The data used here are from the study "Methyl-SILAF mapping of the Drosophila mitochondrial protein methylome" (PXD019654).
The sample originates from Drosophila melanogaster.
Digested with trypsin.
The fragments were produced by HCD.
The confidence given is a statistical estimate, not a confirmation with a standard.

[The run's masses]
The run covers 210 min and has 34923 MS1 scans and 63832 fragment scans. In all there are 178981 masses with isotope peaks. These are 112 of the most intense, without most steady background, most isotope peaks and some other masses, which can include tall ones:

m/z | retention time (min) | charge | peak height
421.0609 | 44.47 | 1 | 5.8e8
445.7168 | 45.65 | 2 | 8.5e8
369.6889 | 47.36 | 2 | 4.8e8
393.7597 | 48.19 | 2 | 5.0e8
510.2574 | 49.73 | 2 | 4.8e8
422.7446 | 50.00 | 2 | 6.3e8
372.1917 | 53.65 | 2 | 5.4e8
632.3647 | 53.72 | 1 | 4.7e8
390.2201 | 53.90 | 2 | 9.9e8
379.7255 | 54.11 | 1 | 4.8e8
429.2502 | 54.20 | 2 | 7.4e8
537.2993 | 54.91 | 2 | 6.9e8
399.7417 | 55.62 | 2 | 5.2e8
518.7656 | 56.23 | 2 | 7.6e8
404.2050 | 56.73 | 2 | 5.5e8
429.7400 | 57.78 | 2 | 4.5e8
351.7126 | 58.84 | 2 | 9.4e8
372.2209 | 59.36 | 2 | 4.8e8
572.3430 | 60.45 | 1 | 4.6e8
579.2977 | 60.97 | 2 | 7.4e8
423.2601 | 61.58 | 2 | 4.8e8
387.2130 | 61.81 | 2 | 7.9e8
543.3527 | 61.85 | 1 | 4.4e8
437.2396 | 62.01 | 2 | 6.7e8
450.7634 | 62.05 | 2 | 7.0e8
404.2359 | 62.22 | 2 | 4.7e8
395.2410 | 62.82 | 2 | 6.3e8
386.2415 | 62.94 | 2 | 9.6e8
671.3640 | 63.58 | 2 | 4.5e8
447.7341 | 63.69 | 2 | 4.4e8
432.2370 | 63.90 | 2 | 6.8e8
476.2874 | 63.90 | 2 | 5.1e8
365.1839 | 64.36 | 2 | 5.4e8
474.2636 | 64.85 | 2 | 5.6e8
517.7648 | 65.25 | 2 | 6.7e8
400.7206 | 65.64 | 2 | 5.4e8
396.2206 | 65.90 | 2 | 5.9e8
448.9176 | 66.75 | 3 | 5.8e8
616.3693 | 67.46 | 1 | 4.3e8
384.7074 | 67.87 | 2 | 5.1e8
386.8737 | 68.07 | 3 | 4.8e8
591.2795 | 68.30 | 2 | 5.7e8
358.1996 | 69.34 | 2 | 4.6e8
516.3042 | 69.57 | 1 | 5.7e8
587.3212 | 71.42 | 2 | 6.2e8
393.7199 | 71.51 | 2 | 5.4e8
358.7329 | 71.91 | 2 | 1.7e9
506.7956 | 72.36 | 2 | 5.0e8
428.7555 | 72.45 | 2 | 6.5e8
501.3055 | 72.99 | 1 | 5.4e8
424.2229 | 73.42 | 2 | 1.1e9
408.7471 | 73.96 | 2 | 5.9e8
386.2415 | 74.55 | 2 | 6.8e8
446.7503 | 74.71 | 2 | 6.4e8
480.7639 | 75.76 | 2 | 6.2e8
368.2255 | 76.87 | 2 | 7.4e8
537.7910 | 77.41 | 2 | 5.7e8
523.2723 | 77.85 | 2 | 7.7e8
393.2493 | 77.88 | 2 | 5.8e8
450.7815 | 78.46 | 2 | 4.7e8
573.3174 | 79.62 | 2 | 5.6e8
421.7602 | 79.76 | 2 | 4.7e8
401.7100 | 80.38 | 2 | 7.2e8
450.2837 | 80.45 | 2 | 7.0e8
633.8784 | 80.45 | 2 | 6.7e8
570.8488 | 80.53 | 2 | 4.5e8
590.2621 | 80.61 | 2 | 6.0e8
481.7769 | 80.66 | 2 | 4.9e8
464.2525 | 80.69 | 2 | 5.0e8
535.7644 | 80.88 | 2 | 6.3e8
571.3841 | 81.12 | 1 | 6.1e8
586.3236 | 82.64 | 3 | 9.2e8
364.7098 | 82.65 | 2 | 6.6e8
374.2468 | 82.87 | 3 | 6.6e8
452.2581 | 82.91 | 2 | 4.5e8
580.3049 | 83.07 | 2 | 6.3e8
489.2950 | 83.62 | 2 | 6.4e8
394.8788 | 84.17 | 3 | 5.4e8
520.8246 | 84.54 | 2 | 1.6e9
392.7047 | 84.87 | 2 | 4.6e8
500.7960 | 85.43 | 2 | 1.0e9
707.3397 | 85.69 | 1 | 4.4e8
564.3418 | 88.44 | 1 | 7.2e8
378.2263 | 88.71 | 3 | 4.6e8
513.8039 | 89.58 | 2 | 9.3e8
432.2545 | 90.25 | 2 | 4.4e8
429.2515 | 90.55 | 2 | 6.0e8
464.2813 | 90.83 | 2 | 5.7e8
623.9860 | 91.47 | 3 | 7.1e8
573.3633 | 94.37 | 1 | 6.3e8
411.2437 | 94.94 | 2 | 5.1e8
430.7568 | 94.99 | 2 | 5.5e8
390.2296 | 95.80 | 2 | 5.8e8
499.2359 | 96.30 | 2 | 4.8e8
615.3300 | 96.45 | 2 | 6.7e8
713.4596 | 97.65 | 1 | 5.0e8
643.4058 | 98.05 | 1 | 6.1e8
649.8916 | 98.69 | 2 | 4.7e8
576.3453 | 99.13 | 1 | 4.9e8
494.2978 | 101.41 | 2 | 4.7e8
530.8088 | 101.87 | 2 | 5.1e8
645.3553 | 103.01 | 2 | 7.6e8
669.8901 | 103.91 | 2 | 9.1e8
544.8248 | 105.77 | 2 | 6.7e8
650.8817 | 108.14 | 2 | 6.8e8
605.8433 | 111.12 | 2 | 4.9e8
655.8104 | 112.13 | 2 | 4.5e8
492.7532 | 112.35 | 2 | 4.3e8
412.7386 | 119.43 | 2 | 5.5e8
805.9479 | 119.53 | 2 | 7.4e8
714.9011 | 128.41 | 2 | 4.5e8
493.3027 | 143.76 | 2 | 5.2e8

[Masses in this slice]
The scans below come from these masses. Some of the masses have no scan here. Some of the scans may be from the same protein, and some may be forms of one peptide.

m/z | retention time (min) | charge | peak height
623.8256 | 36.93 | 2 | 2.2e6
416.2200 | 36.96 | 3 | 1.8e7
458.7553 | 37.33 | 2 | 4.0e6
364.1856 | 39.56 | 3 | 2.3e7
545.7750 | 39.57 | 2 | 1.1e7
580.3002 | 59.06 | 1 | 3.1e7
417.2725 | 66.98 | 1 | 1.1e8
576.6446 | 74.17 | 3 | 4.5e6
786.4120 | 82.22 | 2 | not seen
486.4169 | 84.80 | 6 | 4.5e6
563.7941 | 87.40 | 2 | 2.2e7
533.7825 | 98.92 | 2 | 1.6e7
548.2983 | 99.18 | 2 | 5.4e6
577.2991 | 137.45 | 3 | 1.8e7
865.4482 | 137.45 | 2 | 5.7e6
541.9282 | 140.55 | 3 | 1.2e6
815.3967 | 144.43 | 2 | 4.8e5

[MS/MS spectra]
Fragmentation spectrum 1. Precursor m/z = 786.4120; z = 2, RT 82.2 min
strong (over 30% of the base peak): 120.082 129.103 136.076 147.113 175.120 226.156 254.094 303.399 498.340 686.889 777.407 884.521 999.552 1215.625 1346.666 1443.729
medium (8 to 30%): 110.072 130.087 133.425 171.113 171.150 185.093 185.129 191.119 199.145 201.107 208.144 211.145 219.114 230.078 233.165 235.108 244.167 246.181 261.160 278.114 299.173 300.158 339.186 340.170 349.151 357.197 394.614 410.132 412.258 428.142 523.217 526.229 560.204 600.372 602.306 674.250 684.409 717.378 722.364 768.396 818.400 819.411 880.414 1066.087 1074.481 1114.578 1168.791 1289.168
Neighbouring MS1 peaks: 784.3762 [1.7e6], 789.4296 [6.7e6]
Fragment annotation: y1 +R = 175.120, y4 +PLI = 498.340, y6 +GE = 684.409, y8 +VT = 884.521, y9 +D = 999.552, y10 +D = 1114.578, y11 +T = 1215.625, y12 +M = 1346.666, y13 +P = 1443.729, y13++ = 722.364, b2 +KP = 226.156, b3 +M = 357.197, b10 = 1074.481, b2-H2O = 208.144, b3-H2O = 339.186, b3-NH3 = 340.170, prec-H2O++ = 777.407, internal PMTDD = 560.204
Best hit: KPMTDDVTGEPLIR (secure, 99%)
Protein: Adenylate kinase 2 (Ak2, Q9U915)

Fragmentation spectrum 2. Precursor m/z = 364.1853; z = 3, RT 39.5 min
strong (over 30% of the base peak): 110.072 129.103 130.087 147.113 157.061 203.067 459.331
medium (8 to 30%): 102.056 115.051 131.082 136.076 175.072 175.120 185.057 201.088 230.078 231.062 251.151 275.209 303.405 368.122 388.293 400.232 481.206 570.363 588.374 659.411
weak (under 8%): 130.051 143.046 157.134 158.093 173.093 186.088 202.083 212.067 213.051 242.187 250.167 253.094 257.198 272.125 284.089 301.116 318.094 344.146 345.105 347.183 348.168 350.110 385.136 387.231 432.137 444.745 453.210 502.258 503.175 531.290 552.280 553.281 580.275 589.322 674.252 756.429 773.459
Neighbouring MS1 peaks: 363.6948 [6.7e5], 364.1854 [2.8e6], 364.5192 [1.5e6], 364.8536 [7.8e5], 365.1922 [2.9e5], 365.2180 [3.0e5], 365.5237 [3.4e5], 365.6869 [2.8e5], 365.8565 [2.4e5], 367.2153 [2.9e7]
Fragment annotation: y1 +K = 147.113, y2 +K = 275.209, y3 +L = 388.293, y4 +A = 459.331, y5 +E = 588.374, y6 +A = 659.411, y7 +N = 773.459, y7++ = 387.231, y8++ +D = 444.745, y9++ +D = 502.258, b2 +SD = 203.067, b3 +D = 318.094, b4 +N = 432.137, b5 +A = 503.175, y1-H2O = 129.103, y1-NH3 = 130.087, y2-H2O = 257.198, y5-H2O = 570.363, y7-NH3 = 756.429, b2-H2O = 185.057, a2 = 175.072, internal AEA = 272.125, internal DNA = 301.116, internal DDN = 345.105, imm. E = 102.056
Best hit: SDDNAEALKK (secure, 99%)
Protein: Adenylate kinase 2 (Ak2, Q9U915)

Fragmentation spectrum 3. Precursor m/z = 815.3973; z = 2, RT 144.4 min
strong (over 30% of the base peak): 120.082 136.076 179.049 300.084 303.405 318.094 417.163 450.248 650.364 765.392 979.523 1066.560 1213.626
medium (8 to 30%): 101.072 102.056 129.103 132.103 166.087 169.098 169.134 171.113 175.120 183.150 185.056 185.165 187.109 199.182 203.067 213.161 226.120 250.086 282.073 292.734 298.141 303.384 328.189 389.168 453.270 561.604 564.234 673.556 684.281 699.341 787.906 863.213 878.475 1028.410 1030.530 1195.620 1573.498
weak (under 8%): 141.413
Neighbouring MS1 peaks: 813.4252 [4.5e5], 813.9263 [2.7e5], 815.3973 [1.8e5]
Fragment annotation: y1 +R = 175.120, y3 +FQ = 450.248, y5 +SI = 650.364, y6 +D = 765.392, y7 +I = 878.475, y8 +T = 979.523, y9 +S = 1066.560, y10 +F = 1213.626, b2 +[+27.9949]-SS = 203.067, b3 +D = 318.094, b4 +V = 417.163, b5 +F = 564.234, y10-H2O = 1195.620, b2-H2O = 185.056, b3-H2O = 300.084, a4 = 389.168, imm. Q = 101.072, imm. F = 120.082
Best hit: [+27.9949]-SSDVFSTIDSIFQR (probable, 85%)
Protein: Adenylate kinase 2 (Ak2, Q9U915)

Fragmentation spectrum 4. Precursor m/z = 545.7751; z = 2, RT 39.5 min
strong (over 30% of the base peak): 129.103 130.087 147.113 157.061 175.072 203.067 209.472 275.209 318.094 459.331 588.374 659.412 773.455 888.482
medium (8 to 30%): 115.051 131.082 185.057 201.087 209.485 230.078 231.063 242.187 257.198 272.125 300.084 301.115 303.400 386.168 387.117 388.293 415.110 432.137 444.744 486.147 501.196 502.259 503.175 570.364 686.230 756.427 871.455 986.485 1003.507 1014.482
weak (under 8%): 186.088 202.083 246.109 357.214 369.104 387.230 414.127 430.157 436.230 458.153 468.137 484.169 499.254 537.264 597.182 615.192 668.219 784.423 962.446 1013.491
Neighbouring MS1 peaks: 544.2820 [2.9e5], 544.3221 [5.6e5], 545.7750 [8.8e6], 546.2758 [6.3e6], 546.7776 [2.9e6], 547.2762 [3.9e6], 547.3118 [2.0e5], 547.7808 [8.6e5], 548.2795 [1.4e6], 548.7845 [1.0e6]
The same neutral mass as scan 2, at another charge and at about the same time. The peaks in common include scan 2's y3, y4, y5, y6, y7, y7++, y8++ and y9++.
Fragment annotation: y1 +K = 147.113, y2 +K = 275.209, y3 +L = 388.293, y4 +A = 459.331, y5 +E = 588.374, y6 +A = 659.412, y7 +N = 773.455, y7++ = 387.230, y8 +D = 888.482, y8++ = 444.744, y9 +D = 1003.507, y9++ = 502.259, b2 +SD = 203.067, b3 +D = 318.094, b4 +N = 432.137, b5 +A = 503.175, y1-H2O = 129.103, y1-NH3 = 130.087, y2-H2O = 257.198, y5-H2O = 570.364, y7-NH3 = 756.427, y8-NH3 = 871.455, y8-NH3++ = 436.230, y9-NH3 = 986.485, b2-H2O = 185.057, b3-H2O = 300.084, b4-H2O = 414.127, b4-NH3 = 415.110, b5-NH3 = 486.147, b6-NH3 = 615.192, b7-NH3 = 686.230, a2 = 175.072, prec-NH3++ = 537.264, internal NA = 186.088, internal AE = 201.087, internal DN-CO = 202.083, internal DN = 230.078, internal DD = 231.063, internal LK = 242.187, internal AEA = 272.125, internal DNA = 301.115, internal NAEA = 386.168, internal DNAE = 430.157
Best hit: SDDNAEALKK (secure, 99%)
Protein: Adenylate kinase 2 (Ak2, Q9U915)

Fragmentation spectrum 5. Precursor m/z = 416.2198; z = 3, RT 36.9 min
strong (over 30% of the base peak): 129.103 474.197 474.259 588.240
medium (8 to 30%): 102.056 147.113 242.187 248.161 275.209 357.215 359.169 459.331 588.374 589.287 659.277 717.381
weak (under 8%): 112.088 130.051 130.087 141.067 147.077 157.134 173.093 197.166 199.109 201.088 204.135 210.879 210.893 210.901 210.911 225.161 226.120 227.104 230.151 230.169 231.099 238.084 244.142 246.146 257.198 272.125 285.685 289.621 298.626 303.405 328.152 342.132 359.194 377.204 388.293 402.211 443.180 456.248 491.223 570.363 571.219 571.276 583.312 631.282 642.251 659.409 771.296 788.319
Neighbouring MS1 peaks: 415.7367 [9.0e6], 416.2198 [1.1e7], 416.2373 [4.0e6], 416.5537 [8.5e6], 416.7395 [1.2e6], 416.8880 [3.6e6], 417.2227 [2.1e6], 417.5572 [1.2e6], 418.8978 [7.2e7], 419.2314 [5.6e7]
Relative to scan 4, this peptide measures about 156.10 Da heavier. The peaks in common include scan 4's y1, y2, y3, y4, y5 and y6. Moved by the same mass: scan 4's b2 to 359.169 (b3 here), b3 to 474.197 (b4 here), b4 to 588.240 (b5 here), b5 to 659.277 (b6 here).
Fragment annotation: y1 +K = 147.113, y2 +K = 275.209, y3 +L = 388.293, y4 +A = 459.331, y4++ = 230.169, y5 +E = 588.374, y6 +A = 659.409, b2 +RS = 244.142, b3 +D = 359.169, b4 +D = 474.197, b5 +N = 588.240, b6 +A = 659.277, b7 +E = 788.319, y1-H2O = 129.103, y1-NH3 = 130.087, y2-H2O = 257.198, y5-H2O = 570.363, y5-H2O++ = 285.685, b5-NH3 = 571.219, b6-NH3 = 642.251, b7-NH3 = 771.296, a6 = 631.282, internal AEA = 272.125, imm. E = 102.056, imm. R-NH3 = 112.088
Best hit: RSDDNAEALKK (secure, 99%)
Protein: Adenylate kinase 2 (Ak2, Q9U915)
Apparently also in the isolation window: IKDEPTK/2 at m/z 415.74, with b2 = 242.187, y2 = 248.161, b3 = 357.215, y4 = 474.259, b5 = 583.312, y5 = 589.287, y6 = 717.381

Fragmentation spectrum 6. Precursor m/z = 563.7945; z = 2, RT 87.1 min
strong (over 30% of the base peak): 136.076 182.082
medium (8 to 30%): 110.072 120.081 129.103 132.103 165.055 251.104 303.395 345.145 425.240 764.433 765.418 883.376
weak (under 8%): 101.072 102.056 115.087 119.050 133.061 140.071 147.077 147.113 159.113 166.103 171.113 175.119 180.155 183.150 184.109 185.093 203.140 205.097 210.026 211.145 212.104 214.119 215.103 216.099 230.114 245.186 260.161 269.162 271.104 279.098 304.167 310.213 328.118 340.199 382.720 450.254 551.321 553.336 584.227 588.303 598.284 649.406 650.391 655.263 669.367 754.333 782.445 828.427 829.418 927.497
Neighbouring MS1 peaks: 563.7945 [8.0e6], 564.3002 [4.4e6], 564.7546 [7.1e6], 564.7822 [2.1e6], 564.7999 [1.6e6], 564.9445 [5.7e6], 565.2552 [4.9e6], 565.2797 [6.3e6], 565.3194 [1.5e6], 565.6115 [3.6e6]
Fragment annotation: y1 +Y = 182.082, y2 +Y = 345.145, b2 +QT = 230.114, b7 = 782.445, b2-H2O = 212.104, b3-H2O = 340.199, b5-NH3 = 551.321, b6-H2O = 649.406, b6-NH3 = 650.391, b7-H2O = 764.433, b7-NH3 = 765.418, b7-H2O++ = 382.720, b8-H2O = 927.497, a1 = 101.072, internal PL-CO = 183.150, internal PL = 211.145, internal VD = 215.103, internal DY-CO = 251.104, internal DY = 279.098, internal PLV = 310.213, internal PLVD = 425.240, internal PLVDY = 588.303, imm. Y = 136.076
Best hit: QTKPLVDYY (uncertain, 60%)
Protein: Adenylate kinase 2 (Ak2, Q9U915), if the peptide is right

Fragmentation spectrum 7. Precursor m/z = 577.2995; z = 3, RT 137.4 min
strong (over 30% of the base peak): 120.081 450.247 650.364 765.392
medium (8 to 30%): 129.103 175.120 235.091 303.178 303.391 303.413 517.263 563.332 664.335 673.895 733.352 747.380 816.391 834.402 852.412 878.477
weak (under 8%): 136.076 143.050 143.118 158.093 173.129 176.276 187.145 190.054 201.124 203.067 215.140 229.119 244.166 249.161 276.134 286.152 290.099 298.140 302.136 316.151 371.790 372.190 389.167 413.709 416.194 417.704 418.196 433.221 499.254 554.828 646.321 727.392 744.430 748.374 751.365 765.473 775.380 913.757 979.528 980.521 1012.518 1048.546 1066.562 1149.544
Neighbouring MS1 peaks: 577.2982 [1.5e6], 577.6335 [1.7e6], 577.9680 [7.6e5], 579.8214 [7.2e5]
Compared with scan 3, the neutral mass is about 100.10 Da heavier. Shared peaks include that scan's y1, y3, y5, y6, y7, y8 and y9. Shifted by that mass: that scan's b3 to 418.196 (b4 here), b4 to 517.263 (b5 here), b5 to 664.335 (b6 here).
Fragment annotation: y1 +R = 175.120, y2 +Q = 303.178, y3 +F = 450.247, y4 +I = 563.332, y5 +S = 650.364, y6 +D = 765.392, y7 +I = 878.477, y8 +T = 979.528, y9 +S = 1066.562, b4 = 418.196, b5 +V = 517.263, b6 +F = 664.335, b7 +S = 751.365, b8 +T = 852.412, y1-NH3 = 158.093, y2-NH3 = 286.152, y3-NH3 = 433.221, y6-H2O = 747.380, y9-H2O = 1048.546, b5-H2O = 499.254, b6-H2O = 646.321, b7-H2O = 733.352, b8-H2O = 834.402, b8-H2O++ = 417.704, b11-H2O = 1149.544, internal SI-CO = 173.129, internal TI-CO = 187.145, internal SI = 201.124, internal SD = 203.067, internal TI = 215.140, internal ID = 229.119, internal FQ = 276.134, internal SSD = 290.099, internal IDS-H2O = 298.140, internal SDV = 302.136, internal IDS = 316.151, internal SSDV = 389.167, imm. F = 120.081
Best hit: KSSDVFSTIDSIFQR (secure, 99%)
Protein: Adenylate kinase 2 (Ak2, Q9U915)

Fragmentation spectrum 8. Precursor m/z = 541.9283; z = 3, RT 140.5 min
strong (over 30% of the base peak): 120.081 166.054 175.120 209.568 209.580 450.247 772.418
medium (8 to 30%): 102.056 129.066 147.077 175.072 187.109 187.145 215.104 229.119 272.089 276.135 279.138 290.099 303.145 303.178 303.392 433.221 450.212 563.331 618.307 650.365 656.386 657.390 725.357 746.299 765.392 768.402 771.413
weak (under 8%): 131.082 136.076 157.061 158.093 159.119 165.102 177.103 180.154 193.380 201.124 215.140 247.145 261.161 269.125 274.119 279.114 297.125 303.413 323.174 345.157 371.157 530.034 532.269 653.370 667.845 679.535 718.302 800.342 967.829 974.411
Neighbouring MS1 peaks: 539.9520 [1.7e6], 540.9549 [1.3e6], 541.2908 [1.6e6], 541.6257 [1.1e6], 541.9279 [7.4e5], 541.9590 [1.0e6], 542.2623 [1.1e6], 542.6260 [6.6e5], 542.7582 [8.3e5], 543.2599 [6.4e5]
Fragment annotation: none
Best hit: unknown

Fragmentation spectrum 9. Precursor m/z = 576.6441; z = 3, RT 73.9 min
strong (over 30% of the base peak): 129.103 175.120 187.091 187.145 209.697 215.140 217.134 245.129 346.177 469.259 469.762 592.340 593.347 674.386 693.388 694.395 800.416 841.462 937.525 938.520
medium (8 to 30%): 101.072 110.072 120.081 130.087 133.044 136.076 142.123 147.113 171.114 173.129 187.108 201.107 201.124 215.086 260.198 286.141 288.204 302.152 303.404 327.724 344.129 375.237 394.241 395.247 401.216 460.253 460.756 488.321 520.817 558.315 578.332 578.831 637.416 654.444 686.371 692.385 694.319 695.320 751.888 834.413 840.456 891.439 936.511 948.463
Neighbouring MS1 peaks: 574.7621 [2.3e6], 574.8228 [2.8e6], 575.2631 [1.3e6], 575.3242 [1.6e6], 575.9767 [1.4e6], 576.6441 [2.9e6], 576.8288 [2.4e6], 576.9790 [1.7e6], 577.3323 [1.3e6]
Against scan 1, the neutral mass is about 156.10 Da heavier. Recurring here: scan 1's y1. Moved by the same mass, divided by the ion's charge: scan 1's y4 to 654.444 (y5 here), y13++ to 800.416 (y14++ here).
Fragment annotation: y1 +R = 175.120, y5 = 654.444, y5++ = 327.724, y9++ = 520.817, y10++ +D = 578.332, y12++ +TD = 686.371, y13++ +M = 751.888, y14++ +P = 800.416, y5-NH3 = 637.416, y10++ isotope = 578.831
Best hit: KPMTDDVTGEPLIRR (probable, 90%)
Protein: Adenylate kinase 2 (Ak2, Q9U915)

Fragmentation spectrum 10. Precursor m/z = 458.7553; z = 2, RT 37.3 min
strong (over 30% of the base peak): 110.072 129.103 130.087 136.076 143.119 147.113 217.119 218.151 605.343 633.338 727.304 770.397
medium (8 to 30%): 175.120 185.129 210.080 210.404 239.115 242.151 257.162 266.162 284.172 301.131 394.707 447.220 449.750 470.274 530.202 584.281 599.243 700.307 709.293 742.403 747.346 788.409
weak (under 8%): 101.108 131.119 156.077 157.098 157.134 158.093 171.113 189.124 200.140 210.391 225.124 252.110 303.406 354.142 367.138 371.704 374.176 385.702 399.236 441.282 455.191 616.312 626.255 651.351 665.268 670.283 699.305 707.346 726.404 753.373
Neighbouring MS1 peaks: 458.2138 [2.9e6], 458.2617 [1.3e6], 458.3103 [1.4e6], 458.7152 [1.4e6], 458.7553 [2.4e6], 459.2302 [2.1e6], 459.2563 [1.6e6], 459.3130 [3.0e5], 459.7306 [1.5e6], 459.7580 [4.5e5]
Fragment annotation: y1 +K = 147.113, y2 +H = 284.172, b3 +RLE = 399.236, b4 +A = 470.274, b5 +Y = 633.338, b6 +H = 770.397, b6++ = 385.702, y1-H2O = 129.103, y1-NH3 = 130.087, y2-H2O = 266.162, b5-NH3 = 616.312, b6-NH3 = 753.373, a5 = 605.343, a6 = 742.403, prec-H2O++ = 449.750, imm. K = 101.108, imm. H = 110.072, imm. Y = 136.076
Best hit: RLEAYHK (probable, 90%)
Protein: Adenylate kinase 2 (Ak2, Q9U915) (or a close relative)

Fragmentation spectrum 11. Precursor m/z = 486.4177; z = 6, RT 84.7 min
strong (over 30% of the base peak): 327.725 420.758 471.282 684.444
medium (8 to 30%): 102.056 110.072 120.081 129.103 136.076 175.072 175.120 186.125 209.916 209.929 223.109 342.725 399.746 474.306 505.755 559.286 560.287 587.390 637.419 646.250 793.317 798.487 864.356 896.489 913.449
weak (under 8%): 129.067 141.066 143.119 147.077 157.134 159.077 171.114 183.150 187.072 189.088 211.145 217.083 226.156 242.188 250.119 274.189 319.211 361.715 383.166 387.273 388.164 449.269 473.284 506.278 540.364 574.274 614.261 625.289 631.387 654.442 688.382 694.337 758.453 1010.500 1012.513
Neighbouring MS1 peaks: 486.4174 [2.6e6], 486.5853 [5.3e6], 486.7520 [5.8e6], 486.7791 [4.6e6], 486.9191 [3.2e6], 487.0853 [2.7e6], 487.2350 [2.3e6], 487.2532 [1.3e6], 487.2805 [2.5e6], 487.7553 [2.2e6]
Against scan 9, this peptide measures about 1185.55 Da heavier. The peaks in common include scan 9's y1, y5 and y5++.
Fragment annotation: y1 +R = 175.120, y5 = 654.442, y5++ = 327.725, y7++ +GE = 420.758, y8++ +T = 471.282, b3 +SYH = 388.164, b5 +EE = 646.250, b6 +F = 793.317, b7 +A = 864.356, b16+++ = 625.289, y4-NH3 = 540.364, y5-NH3 = 637.419, y5-NH3++ = 319.211, a2 = 223.109, imm. E = 102.056, imm. H = 110.072, imm. F = 120.081, imm. Y = 136.076
Best hit: SYHEEFAPPKKPMTDDVTGEPLIRR (probable, 90%)
Protein: Adenylate kinase 2 (Ak2, Q9U915)
Apparently also in the isolation window: SSNPLSIVR/2 at m/z 486.78, with b2 = 175.072, y2 = 274.189, y3 = 387.273, y4 = 474.306, y5 = 587.390, y6 = 684.444, y7 = 798.487

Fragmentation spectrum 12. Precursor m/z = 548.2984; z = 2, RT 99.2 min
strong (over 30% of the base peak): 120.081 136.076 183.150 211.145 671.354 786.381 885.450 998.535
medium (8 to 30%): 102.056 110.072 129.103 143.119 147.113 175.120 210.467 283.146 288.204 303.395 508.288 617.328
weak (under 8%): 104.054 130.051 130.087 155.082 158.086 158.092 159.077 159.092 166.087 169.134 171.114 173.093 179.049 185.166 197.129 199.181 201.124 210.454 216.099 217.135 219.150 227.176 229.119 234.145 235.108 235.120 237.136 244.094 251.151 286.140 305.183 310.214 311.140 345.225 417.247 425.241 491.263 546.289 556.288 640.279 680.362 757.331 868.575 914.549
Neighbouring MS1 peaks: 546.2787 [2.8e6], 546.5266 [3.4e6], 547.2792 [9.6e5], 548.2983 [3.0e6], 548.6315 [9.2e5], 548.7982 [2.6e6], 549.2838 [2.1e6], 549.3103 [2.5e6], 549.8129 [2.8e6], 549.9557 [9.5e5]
Fragment annotation: y1 +R = 175.120, y2 +L = 288.204, y3 +G = 345.225, y4 +Y = 508.288, y5 +Y = 671.354, y6 +D = 786.381, y7 +V = 885.450, y8 +L = 998.535, b2 +PL = 211.145, b3 +V = 310.214, b4 +D = 425.241, y1-NH3 = 158.092, y4-NH3 = 491.263, a2 = 183.150, internal GL-CO = 143.119, internal GL = 171.114, imm. Y = 136.076
Best hit: PLVDYYGLR (secure, 99%)
Protein: Adenylate kinase 2 (Ak2, Q9U915)

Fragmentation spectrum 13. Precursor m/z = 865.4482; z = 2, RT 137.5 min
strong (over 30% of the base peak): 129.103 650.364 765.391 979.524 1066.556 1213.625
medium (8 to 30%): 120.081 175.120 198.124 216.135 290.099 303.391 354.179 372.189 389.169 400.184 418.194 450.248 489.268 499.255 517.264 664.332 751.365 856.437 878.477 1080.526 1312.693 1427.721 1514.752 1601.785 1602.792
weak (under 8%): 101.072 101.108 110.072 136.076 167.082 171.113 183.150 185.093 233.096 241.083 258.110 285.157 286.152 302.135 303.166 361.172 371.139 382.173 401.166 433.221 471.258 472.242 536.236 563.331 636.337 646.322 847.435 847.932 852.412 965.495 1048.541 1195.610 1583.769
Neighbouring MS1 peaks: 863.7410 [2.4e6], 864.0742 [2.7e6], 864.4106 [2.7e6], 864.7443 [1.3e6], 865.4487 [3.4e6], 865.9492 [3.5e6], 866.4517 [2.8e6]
Same neutral mass as scan 7, in a different charge state and at about the same time. Shared peaks include that scan's y1, y3, y4, y5, y6, y7, y8 and y9.
Fragment annotation: y1 +R = 175.120, y3 +FQ = 450.248, y4 +I = 563.331, y5 +S = 650.364, y6 +D = 765.391, y7 +I = 878.477, y8 +T = 979.524, y9 +S = 1066.556, y10 +F = 1213.625, y11 +V = 1312.693, y13 +SD = 1514.752, y14 +S = 1601.785, b2 +KS = 216.135, b3 +S = 303.166, b4 +D = 418.194, b5 +V = 517.264, b6 +F = 664.332, b7 +S = 751.365, b8 +T = 852.412, b9 +I = 965.495, b10 +D = 1080.526, b13 +SIF = 1427.721, y2-NH3 = 286.152, y3-NH3 = 433.221, y9-H2O = 1048.541, y10-H2O = 1195.610, y14-H2O = 1583.769, b2-H2O = 198.124, b3-H2O = 285.157, b4-H2O = 400.184, b4-NH3 = 401.166, b5-H2O = 499.255, b6-H2O = 646.322, a1 = 101.108, a5 = 489.268, a6 = 636.337, prec-H2O++ = 856.437, internal SSD = 290.099, internal SDV = 302.135, internal SSDV = 389.169, imm. Q = 101.072, imm. F = 120.081, y14 isotope = 1602.792
Best hit: KSSDVFSTIDSIFQR (secure, 99%)
Protein: Adenylate kinase 2 (Ak2, Q9U915)

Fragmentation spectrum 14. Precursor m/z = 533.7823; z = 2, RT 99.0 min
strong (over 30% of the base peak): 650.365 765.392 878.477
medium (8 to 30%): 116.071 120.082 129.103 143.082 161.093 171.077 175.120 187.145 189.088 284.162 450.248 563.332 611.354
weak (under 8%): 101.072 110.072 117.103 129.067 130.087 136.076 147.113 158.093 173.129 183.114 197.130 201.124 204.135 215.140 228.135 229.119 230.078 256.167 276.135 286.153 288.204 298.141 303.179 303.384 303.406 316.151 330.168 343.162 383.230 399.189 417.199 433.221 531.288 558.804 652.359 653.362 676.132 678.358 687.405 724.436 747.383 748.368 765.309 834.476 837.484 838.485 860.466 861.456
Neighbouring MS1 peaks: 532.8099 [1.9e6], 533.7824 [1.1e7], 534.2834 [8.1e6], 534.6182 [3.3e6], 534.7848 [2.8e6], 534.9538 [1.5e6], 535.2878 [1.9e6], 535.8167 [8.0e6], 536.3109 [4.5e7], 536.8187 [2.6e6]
Against scan 7, this peptide measures about 663.33 Da lighter. Shared peaks include scan 7's y1, y2, y3, y4, y5, y6 and y7. Moved by the same mass: that scan's b8 to 189.088 (b2 here).
Fragment annotation: y1 +R = 175.120, y2 +Q = 303.179, y3 +F = 450.248, y4 +I = 563.332, y5 +S = 650.365, y6 +D = 765.392, y7 +I = 878.477, b2 +ST = 189.088, b4 +ID = 417.199, y1-NH3 = 158.093, y2-NH3 = 286.153, y3-NH3 = 433.221, y6-H2O = 747.383, y6-NH3 = 748.368, y7-H2O = 860.466, y7-NH3 = 861.456, b2-H2O = 171.077, b3-H2O = 284.162, b4-H2O = 399.189, a2 = 161.093, internal SI-CO = 173.129, internal SI-H2O = 183.114, internal TI-CO = 187.145, internal TI-H2O = 197.130, internal SI = 201.124, internal TI = 215.140, internal ID = 229.119, internal FQ = 276.135, internal IDS-H2O = 298.141, internal IDS = 316.151, internal TID = 330.168, imm. Q = 101.072, imm. F = 120.082
Best hit: STIDSIFQR (secure, 99%)
Protein: Adenylate kinase 2 (Ak2, Q9U915)

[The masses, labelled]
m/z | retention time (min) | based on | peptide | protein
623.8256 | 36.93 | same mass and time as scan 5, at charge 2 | RSDDNAEALKK | Ak2
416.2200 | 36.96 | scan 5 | RSDDNAEALKK | Ak2
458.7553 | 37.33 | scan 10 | RLEAYHK | Ak2 (or a close relative)
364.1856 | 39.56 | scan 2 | SDDNAEALKK | Ak2
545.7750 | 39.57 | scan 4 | SDDNAEALKK | Ak2
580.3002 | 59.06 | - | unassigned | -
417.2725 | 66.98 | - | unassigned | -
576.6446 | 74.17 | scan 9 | KPMTDDVTGEPLIRR | Ak2
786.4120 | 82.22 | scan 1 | KPMTDDVTGEPLIR | Ak2
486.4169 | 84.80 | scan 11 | SYHEEFAPPKKPMTDDVTGEPLIRR | Ak2
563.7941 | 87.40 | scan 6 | QTKPLVDYY (uncertain) | Ak2, if the peptide is right
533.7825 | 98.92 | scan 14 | STIDSIFQR | Ak2
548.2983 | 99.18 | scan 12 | PLVDYYGLR | Ak2
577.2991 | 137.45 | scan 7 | KSSDVFSTIDSIFQR | Ak2
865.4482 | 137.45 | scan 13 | KSSDVFSTIDSIFQR | Ak2
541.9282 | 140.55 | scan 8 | unassigned | -
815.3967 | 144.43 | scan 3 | [+27.9949]-SSDVFSTIDSIFQR | Ak2

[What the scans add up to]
- Scans 1, 2, 3, 4, 5, 7, 9, 10, 11, 12, 13 and 14: 10 peptides of Adenylate kinase 2 (Ak2, Q9U915). These scans cover residues 154-195, 199-207 and 218-232 of its 240 residues. 1 of the peptides could also come from a close relative. Scan 6 may belong here too.